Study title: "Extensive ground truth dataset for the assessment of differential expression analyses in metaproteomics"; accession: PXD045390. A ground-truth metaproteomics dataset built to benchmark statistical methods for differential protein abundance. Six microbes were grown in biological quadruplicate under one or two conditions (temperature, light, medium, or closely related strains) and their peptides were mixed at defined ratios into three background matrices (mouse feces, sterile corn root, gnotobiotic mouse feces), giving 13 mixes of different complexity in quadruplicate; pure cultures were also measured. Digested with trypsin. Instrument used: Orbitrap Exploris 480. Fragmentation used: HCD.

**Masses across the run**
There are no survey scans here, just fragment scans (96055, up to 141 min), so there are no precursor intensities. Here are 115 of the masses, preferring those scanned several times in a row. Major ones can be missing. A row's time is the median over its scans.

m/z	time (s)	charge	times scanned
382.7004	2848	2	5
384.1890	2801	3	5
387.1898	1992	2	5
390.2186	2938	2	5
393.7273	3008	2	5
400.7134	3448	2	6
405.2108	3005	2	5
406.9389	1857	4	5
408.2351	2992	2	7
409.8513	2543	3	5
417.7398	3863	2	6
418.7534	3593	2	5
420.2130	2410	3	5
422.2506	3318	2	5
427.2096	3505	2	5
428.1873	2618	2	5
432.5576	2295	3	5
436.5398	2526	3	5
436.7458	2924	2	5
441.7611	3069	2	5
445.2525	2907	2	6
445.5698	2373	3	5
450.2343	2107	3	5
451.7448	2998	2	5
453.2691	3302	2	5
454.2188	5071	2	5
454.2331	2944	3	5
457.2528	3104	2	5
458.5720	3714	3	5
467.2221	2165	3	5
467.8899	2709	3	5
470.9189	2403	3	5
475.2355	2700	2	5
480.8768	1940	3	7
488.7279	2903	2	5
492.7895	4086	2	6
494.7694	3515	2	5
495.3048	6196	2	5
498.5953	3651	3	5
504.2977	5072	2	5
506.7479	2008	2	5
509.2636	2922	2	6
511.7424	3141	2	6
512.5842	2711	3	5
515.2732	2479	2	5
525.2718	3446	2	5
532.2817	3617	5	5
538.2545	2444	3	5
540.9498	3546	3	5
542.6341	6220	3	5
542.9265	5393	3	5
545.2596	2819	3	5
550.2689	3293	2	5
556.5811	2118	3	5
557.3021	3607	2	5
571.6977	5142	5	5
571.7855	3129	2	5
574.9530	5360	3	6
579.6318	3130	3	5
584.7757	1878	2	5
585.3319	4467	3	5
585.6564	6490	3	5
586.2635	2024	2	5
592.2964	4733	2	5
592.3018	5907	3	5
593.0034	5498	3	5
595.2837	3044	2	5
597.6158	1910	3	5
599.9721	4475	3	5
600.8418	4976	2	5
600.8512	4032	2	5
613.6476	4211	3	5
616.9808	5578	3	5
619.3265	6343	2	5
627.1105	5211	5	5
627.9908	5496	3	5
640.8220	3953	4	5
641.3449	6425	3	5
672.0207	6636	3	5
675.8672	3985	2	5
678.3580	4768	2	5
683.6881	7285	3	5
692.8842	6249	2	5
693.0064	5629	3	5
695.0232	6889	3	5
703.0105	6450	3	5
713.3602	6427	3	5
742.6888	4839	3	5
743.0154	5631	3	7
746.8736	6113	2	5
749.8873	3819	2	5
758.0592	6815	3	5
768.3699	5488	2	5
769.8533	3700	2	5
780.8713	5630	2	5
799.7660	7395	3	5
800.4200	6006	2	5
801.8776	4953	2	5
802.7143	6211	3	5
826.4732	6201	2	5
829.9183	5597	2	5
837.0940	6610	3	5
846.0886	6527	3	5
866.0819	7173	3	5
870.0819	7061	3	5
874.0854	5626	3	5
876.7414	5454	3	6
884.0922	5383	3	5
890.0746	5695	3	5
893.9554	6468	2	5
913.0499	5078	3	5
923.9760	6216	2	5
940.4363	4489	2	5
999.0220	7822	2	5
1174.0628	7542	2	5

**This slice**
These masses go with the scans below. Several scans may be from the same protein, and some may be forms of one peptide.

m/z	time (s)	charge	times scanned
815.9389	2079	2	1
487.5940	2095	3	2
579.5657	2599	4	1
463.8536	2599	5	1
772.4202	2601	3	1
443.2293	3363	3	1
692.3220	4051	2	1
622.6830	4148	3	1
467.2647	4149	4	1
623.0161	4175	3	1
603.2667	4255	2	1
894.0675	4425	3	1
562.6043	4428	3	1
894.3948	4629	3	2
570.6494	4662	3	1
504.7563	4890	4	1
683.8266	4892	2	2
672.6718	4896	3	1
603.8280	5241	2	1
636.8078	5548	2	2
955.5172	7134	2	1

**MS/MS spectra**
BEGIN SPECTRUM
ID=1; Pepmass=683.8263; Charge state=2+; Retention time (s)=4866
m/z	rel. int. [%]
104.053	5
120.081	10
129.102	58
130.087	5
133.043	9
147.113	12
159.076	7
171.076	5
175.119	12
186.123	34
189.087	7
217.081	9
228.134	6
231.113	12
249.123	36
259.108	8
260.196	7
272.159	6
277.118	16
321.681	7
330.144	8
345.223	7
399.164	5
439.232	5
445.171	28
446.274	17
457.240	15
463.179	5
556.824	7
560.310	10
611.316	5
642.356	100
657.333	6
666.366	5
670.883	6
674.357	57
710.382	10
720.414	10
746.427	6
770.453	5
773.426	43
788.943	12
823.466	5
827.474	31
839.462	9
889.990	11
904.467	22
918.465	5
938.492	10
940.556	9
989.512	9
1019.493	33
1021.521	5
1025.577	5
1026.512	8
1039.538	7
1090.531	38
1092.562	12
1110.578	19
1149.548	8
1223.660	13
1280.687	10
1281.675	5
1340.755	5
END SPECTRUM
Labelled peaks:
| m/z | ion |
|---|---|
| 175.119 | y1+ |
| 446.274 | y4+ |
| 560.310 | y5+ |
| 674.357 | y6+ |
| 773.426 | y7+ |
| 904.467 | y8+ |
| 1019.493 | y9+ |
| 1090.531 | y10+ |
| 277.118 | b2+ |
| 463.179 | b4+ |
| 657.333 | y6-NH3+ |
| 259.108 | b2-H2O+ |
| 330.144 | b3-H2O+ |
| 445.171 | b4-H2O+ |
| 249.123 | a2+ |
| 104.053 | M immonium |
| 120.081 | F immonium |
Potential peptides: {"EFADMVNNSALR": "confident, 99%"}
Protein: Glutamate synthase [NADPH] large chain (gltB, Q1MBV9, Rhizobium johnstonii)
Probably co-isolated: TGLTTHVLDTALGKPAEGLR, 3+, precursor 684.05. Ions: b2+ 159.076, b3+ 272.159, y3+ 345.223, b6+ 611.316, y6+ 642.356, b7+ 710.382, y7+ 770.453, b8+ 823.466, y8+ 827.474, b9+ 938.492, y9+ 940.556, b10+ 1039.538, b11+ 1110.578, b12+ 1223.660, b13+ 1280.687, y13+ 1340.755

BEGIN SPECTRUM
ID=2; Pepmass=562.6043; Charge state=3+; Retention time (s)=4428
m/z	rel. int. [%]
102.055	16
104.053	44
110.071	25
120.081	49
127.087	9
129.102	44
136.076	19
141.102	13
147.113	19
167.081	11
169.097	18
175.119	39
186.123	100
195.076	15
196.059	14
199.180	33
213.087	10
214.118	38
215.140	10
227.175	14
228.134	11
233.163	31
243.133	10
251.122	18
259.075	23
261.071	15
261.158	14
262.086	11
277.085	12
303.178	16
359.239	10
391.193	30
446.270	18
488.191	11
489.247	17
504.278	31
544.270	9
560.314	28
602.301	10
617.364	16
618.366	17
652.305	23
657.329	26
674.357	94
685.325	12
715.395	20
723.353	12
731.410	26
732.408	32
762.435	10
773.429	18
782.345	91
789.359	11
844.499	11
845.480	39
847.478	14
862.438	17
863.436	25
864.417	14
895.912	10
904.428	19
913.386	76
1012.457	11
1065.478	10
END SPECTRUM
Against scan 1, this peptide measures about 319.15 Da heavier. The peaks in common include that scan's y1+, y4+, y5+, y6+ and y7+. Moved by the same mass: scan 1's b4+ to 782.345 (b6+ here).
Labelled peaks:
| m/z | ion |
|---|---|
| 175.119 | y1+ |
| 359.239 | y3+ |
| 446.270 | y4+ |
| 560.314 | y5+ |
| 674.357 | y6+ |
| 773.429 | y7+ |
| 782.345 | b6+ |
| 913.386 | b7+ |
| 1012.457 | b8+ |
| 657.329 | y6-NH3+ |
| 102.055 | E immonium |
| 104.053 | M immonium |
| 120.081 | F immonium |
| 136.076 | Y immonium |
Potential peptides: {"YREFADMVNNSALR": "confident, 99%"}
Protein: Glutamate synthase [NADPH] large chain (gltB, Q1MBV9, Rhizobium johnstonii)

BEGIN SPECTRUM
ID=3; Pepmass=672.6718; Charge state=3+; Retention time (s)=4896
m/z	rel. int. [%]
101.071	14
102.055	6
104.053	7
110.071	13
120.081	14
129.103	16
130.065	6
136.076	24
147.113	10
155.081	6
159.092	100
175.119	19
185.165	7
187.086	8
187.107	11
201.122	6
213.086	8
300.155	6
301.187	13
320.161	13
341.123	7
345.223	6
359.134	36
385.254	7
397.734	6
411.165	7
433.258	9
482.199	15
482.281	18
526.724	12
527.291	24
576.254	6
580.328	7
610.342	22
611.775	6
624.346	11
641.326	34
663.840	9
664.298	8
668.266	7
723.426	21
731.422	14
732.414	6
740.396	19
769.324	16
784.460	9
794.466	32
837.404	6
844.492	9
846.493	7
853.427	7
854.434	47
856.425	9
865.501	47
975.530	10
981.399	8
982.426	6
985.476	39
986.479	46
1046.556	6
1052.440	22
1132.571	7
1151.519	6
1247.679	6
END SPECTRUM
Labelled peaks:
| m/z | ion |
|---|---|
| 175.119 | y1+ |
| 345.223 | y3+ |
| 482.281 | y4+ |
| 610.342 | y5+ |
| 723.426 | y6+ |
| 794.466 | y7+ |
| 397.734 | y7++ |
| 865.501 | y8+ |
| 433.258 | y8++ |
| 1247.679 | y12+ |
| 624.346 | y12++ |
| 411.165 | b4+ |
| 482.199 | b5+ |
| 668.266 | b6+ |
| 769.324 | b7+ |
| 981.399 | b9+ |
| 1052.440 | b10+ |
| 526.724 | b10++ |
| 1151.519 | b11+ |
| 576.254 | b11++ |
| 611.775 | b12++ |
| 213.086 | internal PD |
| 101.071 | Q immonium |
| 102.055 | E immonium |
| 110.071 | H immonium |
| 159.092 | W immonium |
Potential peptides: {"GESHAWTPDAVAALQHAVR": "confident, 99%"}
Protein: Glutamate synthase [NADPH] large chain (gltB, Q1MBV9, Rhizobium johnstonii)

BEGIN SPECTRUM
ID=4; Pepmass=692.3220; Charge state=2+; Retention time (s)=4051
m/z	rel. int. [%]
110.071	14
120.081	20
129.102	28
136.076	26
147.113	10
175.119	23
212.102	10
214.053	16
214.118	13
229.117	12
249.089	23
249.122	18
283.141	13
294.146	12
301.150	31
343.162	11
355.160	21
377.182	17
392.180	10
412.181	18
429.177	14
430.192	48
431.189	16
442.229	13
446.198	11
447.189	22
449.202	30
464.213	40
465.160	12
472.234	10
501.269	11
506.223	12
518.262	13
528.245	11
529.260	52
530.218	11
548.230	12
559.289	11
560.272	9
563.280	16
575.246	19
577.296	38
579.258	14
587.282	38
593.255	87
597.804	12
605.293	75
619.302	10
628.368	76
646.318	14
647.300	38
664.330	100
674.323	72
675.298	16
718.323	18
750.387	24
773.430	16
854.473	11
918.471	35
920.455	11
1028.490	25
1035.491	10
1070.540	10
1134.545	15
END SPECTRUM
Labelled peaks:
| m/z | ion |
|---|---|
| 175.119 | y1+ |
| 773.430 | y7+ |
| 920.455 | y8+ |
| 1035.491 | y9+ |
| 249.122 | a2+ |
| 120.081 | F immonium |
Potential peptides: {"EFADM[Oxidation]VNNSALR isolated at M+1": "possible, 55%"}
Protein: Glutamate synthase [NADPH] large chain (gltB, Q1MBV9, Rhizobium johnstonii), if the peptide is right

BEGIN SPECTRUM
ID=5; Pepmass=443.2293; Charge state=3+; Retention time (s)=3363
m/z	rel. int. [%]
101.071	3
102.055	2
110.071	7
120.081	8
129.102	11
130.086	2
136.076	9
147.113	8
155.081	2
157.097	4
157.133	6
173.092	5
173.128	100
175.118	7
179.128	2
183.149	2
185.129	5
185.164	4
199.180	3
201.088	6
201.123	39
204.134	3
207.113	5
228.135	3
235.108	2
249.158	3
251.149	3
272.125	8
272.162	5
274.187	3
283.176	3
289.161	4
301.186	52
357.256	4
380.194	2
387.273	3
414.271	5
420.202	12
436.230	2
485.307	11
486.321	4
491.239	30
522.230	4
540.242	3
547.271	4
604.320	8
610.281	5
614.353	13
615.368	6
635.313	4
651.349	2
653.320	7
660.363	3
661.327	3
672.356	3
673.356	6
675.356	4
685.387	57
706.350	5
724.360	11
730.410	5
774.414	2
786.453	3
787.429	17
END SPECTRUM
Labelled peaks:
| m/z | ion |
|---|---|
| 175.118 | y1+ |
| 289.161 | y2+ |
| 420.202 | y3+ |
| 491.239 | y4+ |
| 604.320 | y5+ |
| 675.356 | y6+ |
| 201.088 | b2+ |
| 540.242 | b5+ |
| 653.320 | b6+ |
| 724.360 | b7+ |
| 522.230 | b5-H2O+ |
| 635.313 | b6-H2O+ |
| 706.350 | b7-H2O+ |
| 102.055 | a1+ |
| 173.092 | a2+ |
| 110.071 | H immonium |
Potential peptides: {"EAHTTLAIAMNR": "confident, 99%"}
Protein: Glutamate synthase [NADPH] large chain (gltB, Q1MBV9, Rhizobium johnstonii)
Probably co-isolated: SLAEALPGK, 2+, precursor 443.26. Ions: y1+ 147.113, b2+ 201.123, y2+ 204.134, b3+ 272.162, y3+ 301.186, y4+ 414.271, y5+ 485.307, y6+ 614.353, y7+ 685.387

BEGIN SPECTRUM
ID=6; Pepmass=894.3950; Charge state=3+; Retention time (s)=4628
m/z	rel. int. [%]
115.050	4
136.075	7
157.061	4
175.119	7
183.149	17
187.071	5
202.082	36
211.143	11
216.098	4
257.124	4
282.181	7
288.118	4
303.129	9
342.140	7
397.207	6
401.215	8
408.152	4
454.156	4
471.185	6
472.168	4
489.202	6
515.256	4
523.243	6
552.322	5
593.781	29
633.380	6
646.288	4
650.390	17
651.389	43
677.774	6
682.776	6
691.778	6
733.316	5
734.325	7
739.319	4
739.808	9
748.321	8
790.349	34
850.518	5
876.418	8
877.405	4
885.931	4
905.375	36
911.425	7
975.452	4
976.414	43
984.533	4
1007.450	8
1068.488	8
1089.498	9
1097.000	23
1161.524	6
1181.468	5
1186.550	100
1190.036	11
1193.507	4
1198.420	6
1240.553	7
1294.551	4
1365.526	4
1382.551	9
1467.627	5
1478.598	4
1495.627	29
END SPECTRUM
Labelled peaks:
| m/z | ion |
|---|---|
| 175.119 | y1+ |
| 401.215 | y3+ |
| 515.256 | y4+ |
| 646.288 | y5+ |
| 790.349 | y7+ |
| 905.375 | y8+ |
| 976.414 | y9+ |
| 1089.498 | y10+ |
| 1186.550 | y11+ |
| 593.781 | y11++ |
| 975.452 | y17++ |
| 1068.488 | y19++ |
| 1097.000 | y20++ |
| 1161.524 | y21++ |
| 1190.036 | y22++ |
| 1240.553 | y23++ |
| 202.082 | b2+ |
| 303.129 | b3+ |
| 489.202 | b5+ |
| 1382.551 | b13+ |
| 691.778 | b13++ |
| 1495.627 | b14+ |
| 748.321 | b14++ |
| 342.140 | b4-H2O+ |
| 471.185 | b5-H2O+ |
| 472.168 | b5-NH3+ |
| 1365.526 | b13-NH3+ |
| 682.776 | b13-H2O++ |
| 1478.598 | b14-NH3+ |
| 739.319 | b14-H2O++ |
| 739.808 | b14-NH3++ |
| 1467.627 | a14+ |
| 115.050 | internal GG |
| 183.149 | internal IP-CO |
| 187.071 | internal GE |
| 211.143 | internal IP |
| 216.098 | internal NT |
| 282.181 | internal PLA |
| 288.118 | internal TGE |
| 397.207 | internal PLAN[Deamidated] |
| 136.075 | Y immonium |
Potential peptides: {"SNTGEGGEESDRYIPLAN[Deamidated]GSMNPER": "confident, 99%"}
Protein: Glutamate synthase [NADPH] large chain (gltB, Q1MBV9, Rhizobium johnstonii)

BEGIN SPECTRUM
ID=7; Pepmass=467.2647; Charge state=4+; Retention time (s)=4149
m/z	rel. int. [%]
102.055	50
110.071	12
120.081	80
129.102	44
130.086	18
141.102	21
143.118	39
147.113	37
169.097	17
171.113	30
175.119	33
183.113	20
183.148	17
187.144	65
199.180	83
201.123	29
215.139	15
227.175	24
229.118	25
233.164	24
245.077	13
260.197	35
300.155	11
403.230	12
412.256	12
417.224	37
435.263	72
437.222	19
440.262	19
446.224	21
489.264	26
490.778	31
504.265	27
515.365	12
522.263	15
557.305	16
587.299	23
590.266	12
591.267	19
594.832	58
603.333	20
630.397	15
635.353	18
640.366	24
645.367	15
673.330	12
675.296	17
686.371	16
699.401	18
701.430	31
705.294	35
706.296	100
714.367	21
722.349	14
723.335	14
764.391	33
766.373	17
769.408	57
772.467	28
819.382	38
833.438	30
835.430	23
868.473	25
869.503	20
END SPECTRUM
Labelled peaks:
| m/z | ion |
|---|---|
| 175.119 | y1+ |
| 515.365 | y4+ |
| 630.397 | y5+ |
| 701.430 | y6+ |
| 772.467 | y7+ |
| 435.263 | y8++ |
| 412.256 | b4+ |
| 640.366 | b6+ |
| 769.408 | b7+ |
| 868.473 | b8+ |
| 490.778 | y9-H2O++ |
| 102.055 | E immonium |
Potential peptides: {"KPVSIDEVEPAADIVKR": "confident, 99%"}
Protein: Glutamate synthase [NADPH] large chain (gltB, Q1MBV9, Rhizobium johnstonii)

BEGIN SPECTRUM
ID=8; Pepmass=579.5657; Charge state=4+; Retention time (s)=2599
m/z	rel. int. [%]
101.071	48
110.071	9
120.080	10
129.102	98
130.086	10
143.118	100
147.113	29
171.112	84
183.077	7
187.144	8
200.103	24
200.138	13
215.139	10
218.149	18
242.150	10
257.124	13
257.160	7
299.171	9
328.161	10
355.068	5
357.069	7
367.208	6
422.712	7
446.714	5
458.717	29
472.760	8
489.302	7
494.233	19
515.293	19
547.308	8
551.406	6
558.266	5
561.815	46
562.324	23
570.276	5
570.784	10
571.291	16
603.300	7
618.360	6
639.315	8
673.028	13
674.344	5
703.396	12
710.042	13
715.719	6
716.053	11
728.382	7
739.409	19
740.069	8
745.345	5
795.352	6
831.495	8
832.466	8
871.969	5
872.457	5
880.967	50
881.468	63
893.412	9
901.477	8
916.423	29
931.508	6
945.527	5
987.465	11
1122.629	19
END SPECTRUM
Labelled peaks:
| m/z | ion |
|---|---|
| 147.113 | y1+ |
| 218.149 | y2+ |
| 489.302 | y5+ |
| 703.396 | y7+ |
| 831.495 | y8+ |
| 1122.629 | y11+ |
| 561.815 | y11++ |
| 618.360 | y12++ |
| 739.409 | y15++ |
| 880.967 | y18++ |
| 673.028 | y21+++ |
| 715.719 | y22+++ |
| 171.112 | b2+ |
| 299.171 | b3+ |
| 129.102 | y1-H2O+ |
| 130.086 | y1-NH3+ |
| 200.138 | y2-H2O+ |
| 871.969 | y18-H2O++ |
| 872.457 | y18-NH3++ |
| 143.118 | a2+ |
| 200.103 | internal AQ |
| 242.150 | internal QL |
| 257.124 | internal AQG |
| 257.160 | internal GAK |
| 328.161 | internal AQGA |
| 101.071 | Q immonium |
| 110.071 | H immonium |
| 716.053 | y22+++ isotope |
| 881.468 | y18++ isotope |
Potential peptides: {"VAQGAKPGEGGQLPGHKVDATVAK": "confident, 99%"}
Protein: Glutamate synthase [NADPH] large chain (gltB, Q1MBV9, Rhizobium johnstonii)

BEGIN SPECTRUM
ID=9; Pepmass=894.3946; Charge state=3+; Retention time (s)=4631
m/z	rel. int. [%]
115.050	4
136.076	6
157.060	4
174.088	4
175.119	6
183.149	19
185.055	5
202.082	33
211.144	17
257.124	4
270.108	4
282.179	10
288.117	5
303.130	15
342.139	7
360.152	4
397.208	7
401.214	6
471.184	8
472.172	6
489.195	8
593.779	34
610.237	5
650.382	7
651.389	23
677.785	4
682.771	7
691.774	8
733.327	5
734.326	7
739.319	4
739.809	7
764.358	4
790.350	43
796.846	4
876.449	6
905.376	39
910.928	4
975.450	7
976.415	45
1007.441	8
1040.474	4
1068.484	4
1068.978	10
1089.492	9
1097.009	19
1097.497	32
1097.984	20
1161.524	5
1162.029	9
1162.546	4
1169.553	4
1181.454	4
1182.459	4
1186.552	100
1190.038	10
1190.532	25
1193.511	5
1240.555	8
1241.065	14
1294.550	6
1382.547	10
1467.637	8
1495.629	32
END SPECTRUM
Same precursor as scan 6 and at about the same time. Recurring here: scan 6's y11+, y11++, y17++, y19++, y20++, y21++, y22++ and y23++.
Labelled peaks:
| m/z | ion |
|---|---|
| 175.119 | y1+ |
| 401.214 | y3+ |
| 733.327 | y6+ |
| 790.350 | y7+ |
| 905.376 | y8+ |
| 976.415 | y9+ |
| 1089.492 | y10+ |
| 1186.552 | y11+ |
| 593.779 | y11++ |
| 910.928 | y16++ |
| 975.450 | y17++ |
| 1068.484 | y19++ |
| 1097.009 | y20++ |
| 1161.524 | y21++ |
| 1190.038 | y22++ |
| 1240.555 | y23++ |
| 202.082 | b2+ |
| 303.130 | b3+ |
| 360.152 | b4+ |
| 489.195 | b5+ |
| 610.237 | b12++ |
| 1382.547 | b13+ |
| 691.774 | b13++ |
| 1495.629 | b14+ |
| 796.846 | b15++ |
| 185.055 | b2-NH3+ |
| 342.139 | b4-H2O+ |
| 471.184 | b5-H2O+ |
| 472.172 | b5-NH3+ |
| 682.771 | b13-H2O++ |
| 739.319 | b14-H2O++ |
| 739.809 | b14-NH3++ |
| 174.088 | a2+ |
| 1467.637 | a14+ |
| 115.050 | internal GG |
| 183.149 | internal IP-CO |
| 211.144 | internal IP |
| 270.108 | internal TGE-H2O |
| 282.179 | internal PLA |
| 288.117 | internal TGE |
| 397.208 | internal PLAN[Deamidated] |
| 136.076 | Y immonium |
| 1068.978 | y19++ isotope |
| 1162.029 | y21++ isotope |
| 1190.532 | y22++ isotope |
| 1241.065 | y23++ isotope |
Potential peptides: {"SNTGEGGEESDRYIPLAN[Deamidated]GSMNPER": "confident, 99%"}
Protein: Glutamate synthase [NADPH] large chain (gltB, Q1MBV9, Rhizobium johnstonii)

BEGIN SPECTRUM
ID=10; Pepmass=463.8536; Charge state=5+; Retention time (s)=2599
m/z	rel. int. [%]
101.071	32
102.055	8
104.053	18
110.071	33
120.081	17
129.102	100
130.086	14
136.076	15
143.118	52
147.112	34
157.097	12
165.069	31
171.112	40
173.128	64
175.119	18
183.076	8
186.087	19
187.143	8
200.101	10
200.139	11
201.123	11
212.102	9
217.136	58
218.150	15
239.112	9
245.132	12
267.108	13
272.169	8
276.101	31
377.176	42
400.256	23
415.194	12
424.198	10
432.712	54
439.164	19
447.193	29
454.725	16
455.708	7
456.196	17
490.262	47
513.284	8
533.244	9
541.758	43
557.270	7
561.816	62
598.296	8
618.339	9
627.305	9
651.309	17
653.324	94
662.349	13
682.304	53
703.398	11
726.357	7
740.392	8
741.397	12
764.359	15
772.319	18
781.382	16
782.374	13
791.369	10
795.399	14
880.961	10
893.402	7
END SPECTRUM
Same neutral mass as scan 8, at another charge and at about the same time. Recurring here: that scan's b2+, y1+, y2+, y7+, y11++ and y18++.
Labelled peaks:
| m/z | ion |
|---|---|
| 147.112 | y1+ |
| 218.150 | y2+ |
| 703.398 | y7+ |
| 513.284 | y10++ |
| 561.816 | y11++ |
| 880.961 | y18++ |
| 171.112 | b2+ |
| 129.102 | y1-H2O+ |
| 130.086 | y1-NH3+ |
| 200.139 | y2-H2O+ |
| 201.123 | y2-NH3+ |
| 400.256 | y4-H2O+ |
| 143.118 | a2+ |
| 101.071 | Q immonium |
| 102.055 | E immonium |
| 110.071 | H immonium |
Potential peptides: {"VAQGAKPGEGGQLPGHKVDATVAK": "probable, 90%"}
Protein: Glutamate synthase [NADPH] large chain (gltB, Q1MBV9, Rhizobium johnstonii)
Probably co-isolated: M[Oxidation]QYLSDR, 2+, precursor 464.71. Ions: y1+ 175.119, b2+ 276.101, y3+ 377.176, b3+ 439.164, y4+ 490.262, y5+ 653.324, y6+ 781.382

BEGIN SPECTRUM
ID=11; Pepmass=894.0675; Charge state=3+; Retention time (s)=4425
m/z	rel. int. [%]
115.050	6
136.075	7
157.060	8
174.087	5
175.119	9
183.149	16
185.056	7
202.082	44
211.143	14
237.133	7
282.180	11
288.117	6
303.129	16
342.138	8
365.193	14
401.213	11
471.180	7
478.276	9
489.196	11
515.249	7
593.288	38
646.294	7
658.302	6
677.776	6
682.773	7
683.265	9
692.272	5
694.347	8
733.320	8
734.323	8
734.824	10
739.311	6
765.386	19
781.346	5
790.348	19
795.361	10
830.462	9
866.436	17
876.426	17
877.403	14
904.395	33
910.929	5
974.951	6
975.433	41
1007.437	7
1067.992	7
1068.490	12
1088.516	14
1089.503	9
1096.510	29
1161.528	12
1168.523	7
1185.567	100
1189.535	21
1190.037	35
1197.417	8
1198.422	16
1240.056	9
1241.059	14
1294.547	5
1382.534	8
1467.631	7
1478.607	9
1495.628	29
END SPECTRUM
Compared with scan 9, this peptide measures about 0.98 Da lighter. The peaks in common include that scan's b3+, b5+, b13+, b14+, y1+, y3+, y6+ and y7+. Moved by the same mass, divided by the ion's charge: scan 9's y8+ to 904.395, y9+ to 975.433, y10+ to 1088.516, y11+ to 1185.567, y11++ to 593.288.
Labelled peaks:
| m/z | ion |
|---|---|
| 175.119 | y1+ |
| 401.213 | y3+ |
| 515.249 | y4+ |
| 646.294 | y5+ |
| 733.320 | y6+ |
| 790.348 | y7+ |
| 904.395 | y8+ |
| 975.433 | y9+ |
| 1088.516 | y10+ |
| 1185.567 | y11+ |
| 593.288 | y11++ |
| 974.951 | y17++ |
| 1067.992 | y19++ |
| 1096.510 | y20++ |
| 1189.535 | y22++ |
| 1240.056 | y23++ |
| 202.082 | b2+ |
| 303.129 | b3+ |
| 489.196 | b5+ |
| 1382.534 | b13+ |
| 1495.628 | b14+ |
| 1168.523 | y11-NH3+ |
| 185.056 | b2-NH3+ |
| 342.138 | b4-H2O+ |
| 471.180 | b5-H2O+ |
| 682.773 | b13-H2O++ |
| 683.265 | b13-NH3++ |
| 1478.607 | b14-NH3+ |
| 739.311 | b14-H2O++ |
| 174.087 | a2+ |
| 1467.631 | a14+ |
| 115.050 | internal GG |
| 183.149 | internal IP-CO |
| 211.143 | internal IP |
| 282.180 | internal PLA |
| 288.117 | internal TGE |
| 136.075 | Y immonium |
| 1068.490 | y19++ isotope |
| 1190.037 | y22++ isotope |
Potential peptides: {"SNTGEGGEESDRYIPLANGSMNPER": "confident, 99%"}
Protein: Glutamate synthase [NADPH] large chain (gltB, Q1MBV9, Rhizobium johnstonii)

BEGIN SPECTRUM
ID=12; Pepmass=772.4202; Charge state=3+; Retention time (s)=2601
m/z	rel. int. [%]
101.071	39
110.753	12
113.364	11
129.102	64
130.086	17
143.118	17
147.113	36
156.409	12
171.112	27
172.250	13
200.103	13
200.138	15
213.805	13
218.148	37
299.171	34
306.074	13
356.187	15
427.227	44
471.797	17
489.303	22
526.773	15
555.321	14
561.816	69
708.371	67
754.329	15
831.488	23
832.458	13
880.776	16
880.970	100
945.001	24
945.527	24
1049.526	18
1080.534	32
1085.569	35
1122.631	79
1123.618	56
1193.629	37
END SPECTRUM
The same neutral mass as scan 8, in a different charge state and at about the same time. Shared peaks include scan 8's b3+, y1+, y2+, y5+, y8+, y11+, y11++ and y18++.
Labelled peaks:
| m/z | ion |
|---|---|
| 147.113 | y1+ |
| 218.148 | y2+ |
| 489.303 | y5+ |
| 831.488 | y8+ |
| 1122.631 | y11+ |
| 561.816 | y11++ |
| 832.458 | y17++ |
| 880.970 | y18++ |
| 945.001 | y19++ |
| 171.112 | b2+ |
| 299.171 | b3+ |
| 356.187 | b4+ |
| 427.227 | b5+ |
| 555.321 | b6+ |
| 1080.534 | b12+ |
| 1193.629 | b13+ |
| 129.102 | y1-H2O+ |
| 130.086 | y1-NH3+ |
| 200.138 | y2-H2O+ |
| 143.118 | a2+ |
| 200.103 | internal AQ |
| 101.071 | Q immonium |
Potential peptides: {"VAQGAKPGEGGQLPGHKVDATVAK": "confident, 99%"}
Protein: Glutamate synthase [NADPH] large chain (gltB, Q1MBV9, Rhizobium johnstonii)

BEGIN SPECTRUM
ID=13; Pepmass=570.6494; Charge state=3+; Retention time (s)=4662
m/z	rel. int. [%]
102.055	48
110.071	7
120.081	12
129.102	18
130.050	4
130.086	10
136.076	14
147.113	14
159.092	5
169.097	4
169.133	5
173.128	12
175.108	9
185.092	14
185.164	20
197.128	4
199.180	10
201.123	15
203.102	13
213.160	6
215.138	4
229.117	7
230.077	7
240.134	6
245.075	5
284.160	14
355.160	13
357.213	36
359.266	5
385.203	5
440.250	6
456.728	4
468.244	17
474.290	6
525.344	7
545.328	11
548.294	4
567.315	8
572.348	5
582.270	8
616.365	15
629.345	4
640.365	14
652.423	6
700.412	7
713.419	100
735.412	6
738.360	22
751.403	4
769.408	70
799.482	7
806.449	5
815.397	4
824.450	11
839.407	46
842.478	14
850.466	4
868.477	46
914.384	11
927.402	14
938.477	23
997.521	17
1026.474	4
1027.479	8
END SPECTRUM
Relative to scan 7, the neutral mass is about 156.10 Da lighter. Shared peaks include scan 7's b6+, b7+ and b8+. Moved by the same mass, divided by the ion's charge: that scan's y4+ to 359.266 (y3+ here), y5+ to 474.290 (y4+ here), y6+ to 545.328 (y5+ here), y7+ to 616.365 (y6+ here), y8++ to 357.213 (y7++ here).
Labelled peaks:
| m/z | ion |
|---|---|
| 147.113 | y1+ |
| 359.266 | y3+ |
| 474.290 | y4+ |
| 545.328 | y5+ |
| 616.365 | y6+ |
| 713.419 | y7+ |
| 357.213 | y7++ |
| 525.344 | b5+ |
| 640.365 | b6+ |
| 769.408 | b7+ |
| 868.477 | b8+ |
| 997.521 | b9+ |
| 129.102 | y1-H2O+ |
| 130.086 | y1-NH3+ |
| 824.450 | y8-H2O+ |
| 751.403 | b7-H2O+ |
| 850.466 | b8-H2O+ |
| 169.097 | internal PA |
| 169.133 | internal PV-CO |
| 173.128 | internal SI-CO |
| 185.164 | internal IV-CO |
| 197.128 | internal PV |
| 201.123 | internal SI |
| 213.160 | internal IV |
| 229.117 | internal ID |
| 240.134 | internal PAA |
| 245.075 | internal DE |
| 284.160 | internal PVS |
| 355.160 | internal PAAD |
| 468.244 | internal PAADI |
| 567.315 | internal PAADIV |
| 102.055 | E immonium |
Potential peptides: {"KPVSIDEVEPAADIVK": "confident, 99%"}
Protein: Glutamate synthase [NADPH] large chain (gltB, Q1MBV9, Rhizobium johnstonii)

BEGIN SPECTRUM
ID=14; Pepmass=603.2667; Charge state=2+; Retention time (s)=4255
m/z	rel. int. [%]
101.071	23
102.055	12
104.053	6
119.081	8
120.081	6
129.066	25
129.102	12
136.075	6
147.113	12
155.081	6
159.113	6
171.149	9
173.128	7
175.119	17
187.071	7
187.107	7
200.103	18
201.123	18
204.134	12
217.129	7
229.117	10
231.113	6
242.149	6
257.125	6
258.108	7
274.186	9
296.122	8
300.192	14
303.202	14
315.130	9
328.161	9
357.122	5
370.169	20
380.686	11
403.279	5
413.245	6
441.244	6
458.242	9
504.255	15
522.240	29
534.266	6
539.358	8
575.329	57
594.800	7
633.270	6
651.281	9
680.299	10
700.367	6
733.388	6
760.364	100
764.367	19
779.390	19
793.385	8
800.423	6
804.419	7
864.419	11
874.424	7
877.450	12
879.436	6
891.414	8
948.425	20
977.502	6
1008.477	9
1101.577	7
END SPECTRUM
Labelled peaks:
| m/z | ion |
|---|---|
| 175.119 | y1+ |
| 534.266 | y4+ |
| 760.364 | y6+ |
| 380.686 | y6++ |
| 948.425 | y8+ |
| 129.066 | b2+ |
| 258.108 | b3+ |
| 315.130 | b4+ |
| 101.071 | a2+ |
| 102.055 | E immonium |
| 104.053 | M immonium |
Potential peptides: {"GAEGMPEMLDR": "confident, 99%"}
Protein: Glutamate synthase [NADPH] large chain (gltB, Q1MBV9, Rhizobium johnstonii)
Probably co-isolated: AGAQLLEPMM[Oxidation]K, 2+, precursor 602.81. Ions: y1+ 147.113, b3+ 200.103, b4+ 328.161, b5+ 441.244, y4+ 522.240, y5+ 651.281, y6+ 764.367, y7+ 877.450

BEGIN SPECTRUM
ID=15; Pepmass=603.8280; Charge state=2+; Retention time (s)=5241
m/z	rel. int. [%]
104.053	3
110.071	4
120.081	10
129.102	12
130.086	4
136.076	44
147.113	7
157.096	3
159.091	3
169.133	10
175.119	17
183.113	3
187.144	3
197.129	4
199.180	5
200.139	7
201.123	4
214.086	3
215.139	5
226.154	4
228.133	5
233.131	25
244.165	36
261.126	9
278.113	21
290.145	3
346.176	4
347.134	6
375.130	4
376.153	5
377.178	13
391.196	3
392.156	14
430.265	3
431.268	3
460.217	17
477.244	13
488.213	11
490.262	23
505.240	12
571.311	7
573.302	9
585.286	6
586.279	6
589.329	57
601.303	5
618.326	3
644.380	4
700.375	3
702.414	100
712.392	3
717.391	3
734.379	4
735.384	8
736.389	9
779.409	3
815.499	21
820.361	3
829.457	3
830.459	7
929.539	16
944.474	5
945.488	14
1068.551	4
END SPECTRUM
Labelled peaks:
| m/z | ion |
|---|---|
| 175.119 | y1+ |
| 290.145 | y2+ |
| 377.178 | y3+ |
| 490.262 | y4+ |
| 589.329 | y5+ |
| 702.414 | y6+ |
| 815.499 | y7+ |
| 929.539 | y8+ |
| 278.113 | b3+ |
| 392.156 | b4+ |
| 505.240 | b5+ |
| 618.326 | b6+ |
| 717.391 | b7+ |
| 375.130 | b4-NH3+ |
| 488.213 | b5-NH3+ |
| 601.303 | b6-NH3+ |
| 477.244 | a5+ |
| 183.113 | internal LS-H2O |
| 200.139 | internal NI-CO |
| 201.123 | internal LS |
| 228.133 | internal NI |
| 391.196 | internal YNI |
| 136.076 | Y immonium |
Potential peptides: {"GGYNIIVLSDR": "possible, 50%", "GGYNILVLSDR": "possible, 50%"}
Protein: Glutamate synthase [NADPH] large chain (gltB, Q1MBV9, Rhizobium johnstonii)

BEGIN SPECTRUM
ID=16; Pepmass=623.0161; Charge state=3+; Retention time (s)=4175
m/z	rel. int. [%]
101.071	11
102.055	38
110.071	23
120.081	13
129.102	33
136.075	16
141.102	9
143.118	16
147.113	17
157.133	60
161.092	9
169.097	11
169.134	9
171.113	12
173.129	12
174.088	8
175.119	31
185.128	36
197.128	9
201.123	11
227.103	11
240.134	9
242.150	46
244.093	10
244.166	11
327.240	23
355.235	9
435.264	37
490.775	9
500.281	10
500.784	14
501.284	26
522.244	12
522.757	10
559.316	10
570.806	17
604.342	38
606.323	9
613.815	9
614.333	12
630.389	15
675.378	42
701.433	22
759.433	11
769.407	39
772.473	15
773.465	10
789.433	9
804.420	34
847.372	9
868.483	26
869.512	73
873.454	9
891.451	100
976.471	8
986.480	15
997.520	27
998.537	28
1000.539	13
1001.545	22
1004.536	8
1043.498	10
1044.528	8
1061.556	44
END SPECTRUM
Labelled peaks:
| m/z | ion |
|---|---|
| 175.119 | y1+ |
| 630.389 | y5+ |
| 701.433 | y6+ |
| 772.473 | y7+ |
| 869.512 | y8+ |
| 435.264 | y8++ |
| 769.407 | b7+ |
| 868.483 | b8+ |
| 997.520 | b9+ |
| 490.775 | y9-H2O++ |
| 240.134 | internal PAA |
| 102.055 | E immonium |
Potential peptides: {"KPVSIDEVEPAADIVKR isolated at M+1": "probable, 90%"}
Protein: Glutamate synthase [NADPH] large chain (gltB, Q1MBV9, Rhizobium johnstonii)

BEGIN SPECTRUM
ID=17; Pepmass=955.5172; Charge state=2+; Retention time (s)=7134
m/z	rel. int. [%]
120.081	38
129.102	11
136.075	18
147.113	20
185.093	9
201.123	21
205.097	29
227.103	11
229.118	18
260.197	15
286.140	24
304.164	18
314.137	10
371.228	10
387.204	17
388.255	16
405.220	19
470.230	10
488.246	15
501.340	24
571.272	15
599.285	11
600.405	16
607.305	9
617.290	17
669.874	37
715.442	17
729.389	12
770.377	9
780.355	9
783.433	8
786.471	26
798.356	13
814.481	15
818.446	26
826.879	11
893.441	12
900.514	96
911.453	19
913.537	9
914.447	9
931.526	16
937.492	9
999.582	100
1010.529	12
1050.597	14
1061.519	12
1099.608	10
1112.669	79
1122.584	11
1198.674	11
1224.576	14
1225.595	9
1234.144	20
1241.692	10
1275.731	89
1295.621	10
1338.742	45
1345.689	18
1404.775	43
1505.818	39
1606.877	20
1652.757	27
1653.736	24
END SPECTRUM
Labelled peaks:
| m/z | ion |
|---|---|
| 147.113 | y1+ |
| 260.197 | y2+ |
| 388.255 | y3+ |
| 501.340 | y4+ |
| 600.405 | y5+ |
| 715.442 | y6+ |
| 786.471 | y7+ |
| 900.514 | y8+ |
| 999.582 | y9+ |
| 1112.669 | y10+ |
| 1275.731 | y11+ |
| 1404.775 | y12+ |
| 1505.818 | y13+ |
| 1606.877 | y14+ |
| 205.097 | b2+ |
| 304.164 | b3+ |
| 405.220 | b4+ |
| 798.356 | b7+ |
| 911.453 | b8+ |
| 1010.529 | b9+ |
| 129.102 | y1-H2O+ |
| 371.228 | y3-NH3+ |
| 387.204 | b4-H2O+ |
| 488.246 | b5-H2O+ |
| 617.290 | b6-H2O+ |
| 780.355 | b7-H2O+ |
| 893.441 | b8-H2O+ |
| 770.377 | a7+ |
| 201.123 | internal VT |
| 286.140 | internal ADV |
| 120.081 | F immonium |
| 136.075 | Y immonium |
Potential peptides: {"FGVTTEYLVNADVLQIK": "confident, 99%"}
Protein: Glutamate synthase [NADPH] large chain (gltB, Q1MBV9, Rhizobium johnstonii)
Probably co-isolated: DLVNEPPNVLGPVEFAAK, 2+, precursor 955.01. Ions: b2+ 229.118, b5+ 571.272, y8+ 818.446, y9+ 931.526, y12+ 1241.692, y13+ 1338.742

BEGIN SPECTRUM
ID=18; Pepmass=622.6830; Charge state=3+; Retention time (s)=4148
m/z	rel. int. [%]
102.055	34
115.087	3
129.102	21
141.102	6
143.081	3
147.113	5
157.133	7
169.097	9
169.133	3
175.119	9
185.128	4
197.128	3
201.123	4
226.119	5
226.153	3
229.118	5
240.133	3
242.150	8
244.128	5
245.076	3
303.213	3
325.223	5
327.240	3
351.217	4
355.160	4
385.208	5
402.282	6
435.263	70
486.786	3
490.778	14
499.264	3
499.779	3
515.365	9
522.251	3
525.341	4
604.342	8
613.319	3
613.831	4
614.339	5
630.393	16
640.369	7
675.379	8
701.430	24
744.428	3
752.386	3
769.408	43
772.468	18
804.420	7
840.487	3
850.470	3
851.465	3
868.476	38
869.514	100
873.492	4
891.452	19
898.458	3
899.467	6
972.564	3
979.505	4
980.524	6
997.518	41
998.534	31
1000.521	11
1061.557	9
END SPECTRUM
Same neutral mass as scan 7, at another charge and at about the same time. Shared peaks include scan 7's b7+, b8+, y1+, y4+, y5+, y6+, y7+ and y8++.
Labelled peaks:
| m/z | ion |
|---|---|
| 175.119 | y1+ |
| 303.213 | y2+ |
| 402.282 | y3+ |
| 515.365 | y4+ |
| 630.393 | y5+ |
| 701.430 | y6+ |
| 351.217 | y6++ |
| 772.468 | y7+ |
| 869.514 | y8+ |
| 435.263 | y8++ |
| 499.779 | y9++ |
| 226.153 | b2+ |
| 325.223 | b3+ |
| 525.341 | b5+ |
| 640.369 | b6+ |
| 769.408 | b7+ |
| 385.208 | b7++ |
| 868.476 | b8+ |
| 997.518 | b9+ |
| 499.264 | b9++ |
| 490.778 | y9-H2O++ |
| 752.386 | b7-NH3+ |
| 850.470 | b8-H2O+ |
| 979.505 | b9-H2O+ |
| 840.487 | a8+ |
| 115.087 | internal AA-CO |
| 141.102 | internal PA-CO |
| 143.081 | internal AA |
| 169.097 | internal PA |
| 169.133 | internal PV-CO |
| 197.128 | internal PV |
| 201.123 | internal SI |
| 229.118 | internal ID |
| 240.133 | internal PAA |
| 245.076 | internal DE |
| 355.160 | internal PAAD |
| 102.055 | E immonium |
Potential peptides: {"KPVSIDEVEPAADIVKR": "confident, 99%"}
Protein: Glutamate synthase [NADPH] large chain (gltB, Q1MBV9, Rhizobium johnstonii)

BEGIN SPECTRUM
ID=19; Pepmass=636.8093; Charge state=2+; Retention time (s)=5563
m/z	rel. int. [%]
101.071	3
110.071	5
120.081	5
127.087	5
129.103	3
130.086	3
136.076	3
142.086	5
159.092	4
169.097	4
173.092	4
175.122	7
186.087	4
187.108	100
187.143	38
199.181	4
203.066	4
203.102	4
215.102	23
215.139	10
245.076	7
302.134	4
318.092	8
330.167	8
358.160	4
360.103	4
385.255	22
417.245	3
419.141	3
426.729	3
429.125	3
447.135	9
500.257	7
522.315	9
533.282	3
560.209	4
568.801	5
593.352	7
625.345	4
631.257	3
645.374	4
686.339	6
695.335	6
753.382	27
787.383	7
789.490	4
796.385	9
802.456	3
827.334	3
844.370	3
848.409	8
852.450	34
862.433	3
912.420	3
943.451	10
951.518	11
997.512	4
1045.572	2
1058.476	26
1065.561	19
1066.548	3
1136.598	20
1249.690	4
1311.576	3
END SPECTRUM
Labelled peaks:
| m/z | ion |
|---|---|
| 417.245 | y3+ |
| 695.335 | y5+ |
| 796.385 | y6+ |
| 943.451 | y7+ |
| 1058.476 | y8+ |
| 215.139 | b2+ |
| 330.167 | b3+ |
| 187.143 | a2+ |
| 358.160 | internal DIE |
| 120.081 | F immonium |
| 136.076 | Y immonium |
Potential peptides: {"TLDFTYDIER": "confident, 99%"}
Protein: Glutamate synthase [NADPH] large chain (gltB, Q1MBV9, Rhizobium johnstonii)
Probably co-isolated: DVSDDELANVVC[Carbamidomethyl]AHPLR, 3+, precursor 637.31. Ions: b2+ 215.102, b3+ 302.134, y3+ 385.255, y4+ 522.315, y5+ 593.352, y6+ 753.382, y7+ 852.450, y8+ 951.518, y9+ 1065.561, y10+ 1136.598, y11+ 1249.690

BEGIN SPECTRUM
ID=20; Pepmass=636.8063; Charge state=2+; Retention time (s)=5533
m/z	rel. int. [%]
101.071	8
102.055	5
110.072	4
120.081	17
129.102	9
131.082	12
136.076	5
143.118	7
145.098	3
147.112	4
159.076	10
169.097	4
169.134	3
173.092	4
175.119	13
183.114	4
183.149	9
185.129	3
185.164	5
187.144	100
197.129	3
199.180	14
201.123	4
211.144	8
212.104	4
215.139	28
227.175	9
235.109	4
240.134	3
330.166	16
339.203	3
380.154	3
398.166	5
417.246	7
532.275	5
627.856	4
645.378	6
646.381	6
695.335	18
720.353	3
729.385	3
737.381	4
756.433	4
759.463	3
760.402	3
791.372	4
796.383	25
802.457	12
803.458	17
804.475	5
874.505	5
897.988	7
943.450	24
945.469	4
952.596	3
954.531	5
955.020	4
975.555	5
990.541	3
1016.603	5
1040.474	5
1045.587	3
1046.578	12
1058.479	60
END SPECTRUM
Same precursor as scan 19. Recurring here: that scan's b2+, b3+, y3+, y5+, y6+, y7+ and y8+.
Labelled peaks:
| m/z | ion |
|---|---|
| 175.119 | y1+ |
| 417.246 | y3+ |
| 532.275 | y4+ |
| 695.335 | y5+ |
| 796.383 | y6+ |
| 943.450 | y7+ |
| 1058.479 | y8+ |
| 215.139 | b2+ |
| 330.166 | b3+ |
| 1040.474 | y8-H2O+ |
| 197.129 | b2-H2O+ |
| 187.144 | a2+ |
| 102.055 | E immonium |
| 120.081 | F immonium |
| 136.076 | Y immonium |
Potential peptides: {"TLDFTYDIER": "confident, 99%"}
Protein: Glutamate synthase [NADPH] large chain (gltB, Q1MBV9, Rhizobium johnstonii)

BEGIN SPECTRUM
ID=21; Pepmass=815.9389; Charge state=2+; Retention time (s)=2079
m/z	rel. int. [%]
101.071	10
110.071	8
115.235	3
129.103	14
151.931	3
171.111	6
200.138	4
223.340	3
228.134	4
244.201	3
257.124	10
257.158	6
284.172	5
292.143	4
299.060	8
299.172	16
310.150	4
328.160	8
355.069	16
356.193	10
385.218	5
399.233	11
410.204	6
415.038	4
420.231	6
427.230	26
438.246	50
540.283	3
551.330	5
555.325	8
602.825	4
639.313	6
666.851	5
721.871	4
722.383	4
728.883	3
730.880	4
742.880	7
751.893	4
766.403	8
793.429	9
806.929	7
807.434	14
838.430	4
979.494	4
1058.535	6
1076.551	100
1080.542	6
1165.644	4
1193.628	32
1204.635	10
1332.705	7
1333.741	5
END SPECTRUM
Compared with scan 12, this peptide measures about 684.38 Da lighter. Recurring here: scan 12's b2+, b3+, b4+, b5+, b6+, b12+ and b13+. Moved by the same mass, divided by the ion's charge: scan 12's y11+ to 438.246 (y4+ here), y19++ to 602.825 (y12++ here).
Labelled peaks:
| m/z | ion |
|---|---|
| 284.172 | y2+ |
| 438.246 | y4+ |
| 551.330 | y5+ |
| 793.429 | y8+ |
| 979.494 | y10+ |
| 1076.551 | y11+ |
| 1204.635 | y12+ |
| 602.825 | y12++ |
| 1332.705 | y14+ |
| 666.851 | y14++ |
| 730.880 | y15++ |
| 766.403 | y16++ |
| 171.111 | b2+ |
| 299.172 | b3+ |
| 356.193 | b4+ |
| 427.230 | b5+ |
| 555.325 | b6+ |
| 1080.542 | b12+ |
| 1193.628 | b13+ |
| 742.880 | b16++ |
| 129.103 | y1-H2O+ |
| 1058.535 | y11-H2O+ |
| 410.204 | b5-NH3+ |
| 399.233 | a5+ |
| 806.929 | prec-H2O++ |
| 200.138 | internal AK |
| 257.124 | internal AQG |
| 257.158 | internal GAK |
| 292.143 | internal PGH |
| 328.160 | internal AQGA |
| 385.218 | internal QGAK |
| 101.071 | Q immonium |
| 110.071 | H immonium |
| 807.434 | prec-H2O++ isotope |
Potential peptides: {"VAQGAKPGEGGQLPGHK": "confident, 99%"}
Protein: Glutamate synthase [NADPH] large chain (gltB, Q1MBV9, Rhizobium johnstonii)

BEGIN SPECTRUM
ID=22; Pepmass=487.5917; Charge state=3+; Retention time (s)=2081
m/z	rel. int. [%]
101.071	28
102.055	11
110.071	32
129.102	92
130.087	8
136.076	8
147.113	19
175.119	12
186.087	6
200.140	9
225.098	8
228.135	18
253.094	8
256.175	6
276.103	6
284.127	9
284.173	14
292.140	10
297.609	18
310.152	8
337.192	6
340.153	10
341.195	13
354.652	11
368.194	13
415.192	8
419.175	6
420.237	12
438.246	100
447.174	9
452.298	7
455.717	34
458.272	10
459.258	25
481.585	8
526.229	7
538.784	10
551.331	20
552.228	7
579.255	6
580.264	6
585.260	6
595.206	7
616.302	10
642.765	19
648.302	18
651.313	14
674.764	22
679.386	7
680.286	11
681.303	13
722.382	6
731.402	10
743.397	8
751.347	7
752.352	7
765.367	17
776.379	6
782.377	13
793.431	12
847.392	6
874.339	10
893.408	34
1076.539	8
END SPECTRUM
Against scan 21, this peptide measures about 170.11 Da lighter. Recurring here: that scan's y2+, y4+, y5+, y8+ and y11+. Moved by the same mass: scan 21's b4+ to 186.087 (b2+ here).
Labelled peaks:
| m/z | ion |
|---|---|
| 147.113 | y1+ |
| 284.173 | y2+ |
| 341.195 | y3+ |
| 438.246 | y4+ |
| 551.331 | y5+ |
| 679.386 | y6+ |
| 793.431 | y8+ |
| 1076.539 | y11+ |
| 538.784 | y11++ |
| 186.087 | b2+ |
| 782.377 | b9+ |
| 455.717 | b10++ |
| 129.102 | y1-H2O+ |
| 130.087 | y1-NH3+ |
| 420.237 | y4-H2O+ |
| 368.194 | b4-NH3+ |
| 651.313 | b7-NH3+ |
| 893.408 | b10-NH3+ |
| 101.071 | a1+ |
| 481.585 | prec-H2O+++ |
| 200.140 | internal AK |
| 284.127 | internal PGE |
| 292.140 | internal PGH |
| 526.229 | internal PGEGGQ |
| 102.055 | E immonium |
| 110.071 | H immonium |
Potential peptides: {"QGAKPGEGGQLPGHK": "confident, 99%"}
Protein: Glutamate synthase [NADPH] large chain (gltB, Q1MBV9, Rhizobium johnstonii)

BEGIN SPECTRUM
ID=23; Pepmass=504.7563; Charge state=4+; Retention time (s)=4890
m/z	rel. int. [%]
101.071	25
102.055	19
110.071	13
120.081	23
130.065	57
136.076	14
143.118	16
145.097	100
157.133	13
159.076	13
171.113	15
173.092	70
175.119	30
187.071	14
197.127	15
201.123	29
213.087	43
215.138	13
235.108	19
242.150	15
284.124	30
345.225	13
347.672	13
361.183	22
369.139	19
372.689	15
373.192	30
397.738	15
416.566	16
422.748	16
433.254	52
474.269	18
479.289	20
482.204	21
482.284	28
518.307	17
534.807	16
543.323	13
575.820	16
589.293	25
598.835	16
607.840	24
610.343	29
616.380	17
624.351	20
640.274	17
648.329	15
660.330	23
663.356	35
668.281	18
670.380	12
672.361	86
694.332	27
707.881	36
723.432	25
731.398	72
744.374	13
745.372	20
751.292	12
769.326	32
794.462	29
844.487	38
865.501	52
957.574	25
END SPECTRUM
Same neutral mass as scan 3, in a different charge state and at about the same time. The peaks in common include scan 3's y4+, y5+, y6+, y7+, y7++, y8+, y8++ and y12++.
Labelled peaks:
| m/z | ion |
|---|---|
| 175.119 | y1+ |
| 345.225 | y3+ |
| 482.284 | y4+ |
| 610.343 | y5+ |
| 723.432 | y6+ |
| 794.462 | y7+ |
| 397.738 | y7++ |
| 865.501 | y8+ |
| 433.254 | y8++ |
| 518.307 | y10++ |
| 575.820 | y11++ |
| 624.351 | y12++ |
| 416.566 | y12+++ |
| 187.071 | b2+ |
| 482.204 | b5+ |
| 668.281 | b6+ |
| 769.326 | b7+ |
| 474.269 | y9-NH3++ |
| 159.076 | a2+ |
| 242.150 | internal AVA |
| 284.124 | internal PDA |
| 101.071 | Q immonium |
| 102.055 | E immonium |
| 110.071 | H immonium |
Potential peptides: {"GESHAWTPDAVAALQHAVR": "confident, 99%"}
Protein: Glutamate synthase [NADPH] large chain (gltB, Q1MBV9, Rhizobium johnstonii)

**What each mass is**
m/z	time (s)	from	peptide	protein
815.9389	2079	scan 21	VAQGAKPGEGGQLPGHK	gltB
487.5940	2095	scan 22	QGAKPGEGGQLPGHK	gltB
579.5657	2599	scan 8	VAQGAKPGEGGQLPGHKVDATVAK	gltB
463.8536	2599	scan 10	VAQGAKPGEGGQLPGHKVDATVAK	gltB
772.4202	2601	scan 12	VAQGAKPGEGGQLPGHKVDATVAK	gltB
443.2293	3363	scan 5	EAHTTLAIAMNR	gltB
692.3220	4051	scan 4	EFADM[Oxidation]VNNSALR isolated at M+1 (uncertain)	gltB, if the peptide is right
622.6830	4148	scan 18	KPVSIDEVEPAADIVKR	gltB
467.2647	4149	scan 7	KPVSIDEVEPAADIVKR	gltB
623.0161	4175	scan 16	KPVSIDEVEPAADIVKR isolated at M+1	gltB
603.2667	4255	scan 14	GAEGMPEMLDR	gltB
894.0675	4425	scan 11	SNTGEGGEESDRYIPLANGSMNPER	gltB
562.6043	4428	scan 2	YREFADMVNNSALR	gltB
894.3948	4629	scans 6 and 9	SNTGEGGEESDRYIPLAN[Deamidated]GSMNPER	gltB
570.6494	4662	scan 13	KPVSIDEVEPAADIVK	gltB
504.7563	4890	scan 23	GESHAWTPDAVAALQHAVR	gltB
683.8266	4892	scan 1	EFADMVNNSALR	gltB
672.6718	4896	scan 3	GESHAWTPDAVAALQHAVR	gltB
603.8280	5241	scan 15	GGYNIIVLSDR (I or L uncertain)	gltB
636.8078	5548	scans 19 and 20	TLDFTYDIER	gltB
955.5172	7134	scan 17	FGVTTEYLVNADVLQIK	gltB

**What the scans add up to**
- Scans 1, 2, 3, 5, 6, 7, 8, 9, 10, 11, 12, 13, 14, 15, 16, 17, 18, 19, 20, 21, 22 and 23: 14 peptides of Glutamate synthase [NADPH] large chain (gltB, Q1MBV9, Rhizobium johnstonii). These scans cover residues 621-641, 652-662, 842-860, 867-880, 899-915, 929-940, 945-969 and 980-1020 of its 1573 residues. Scan 4 may belong here too.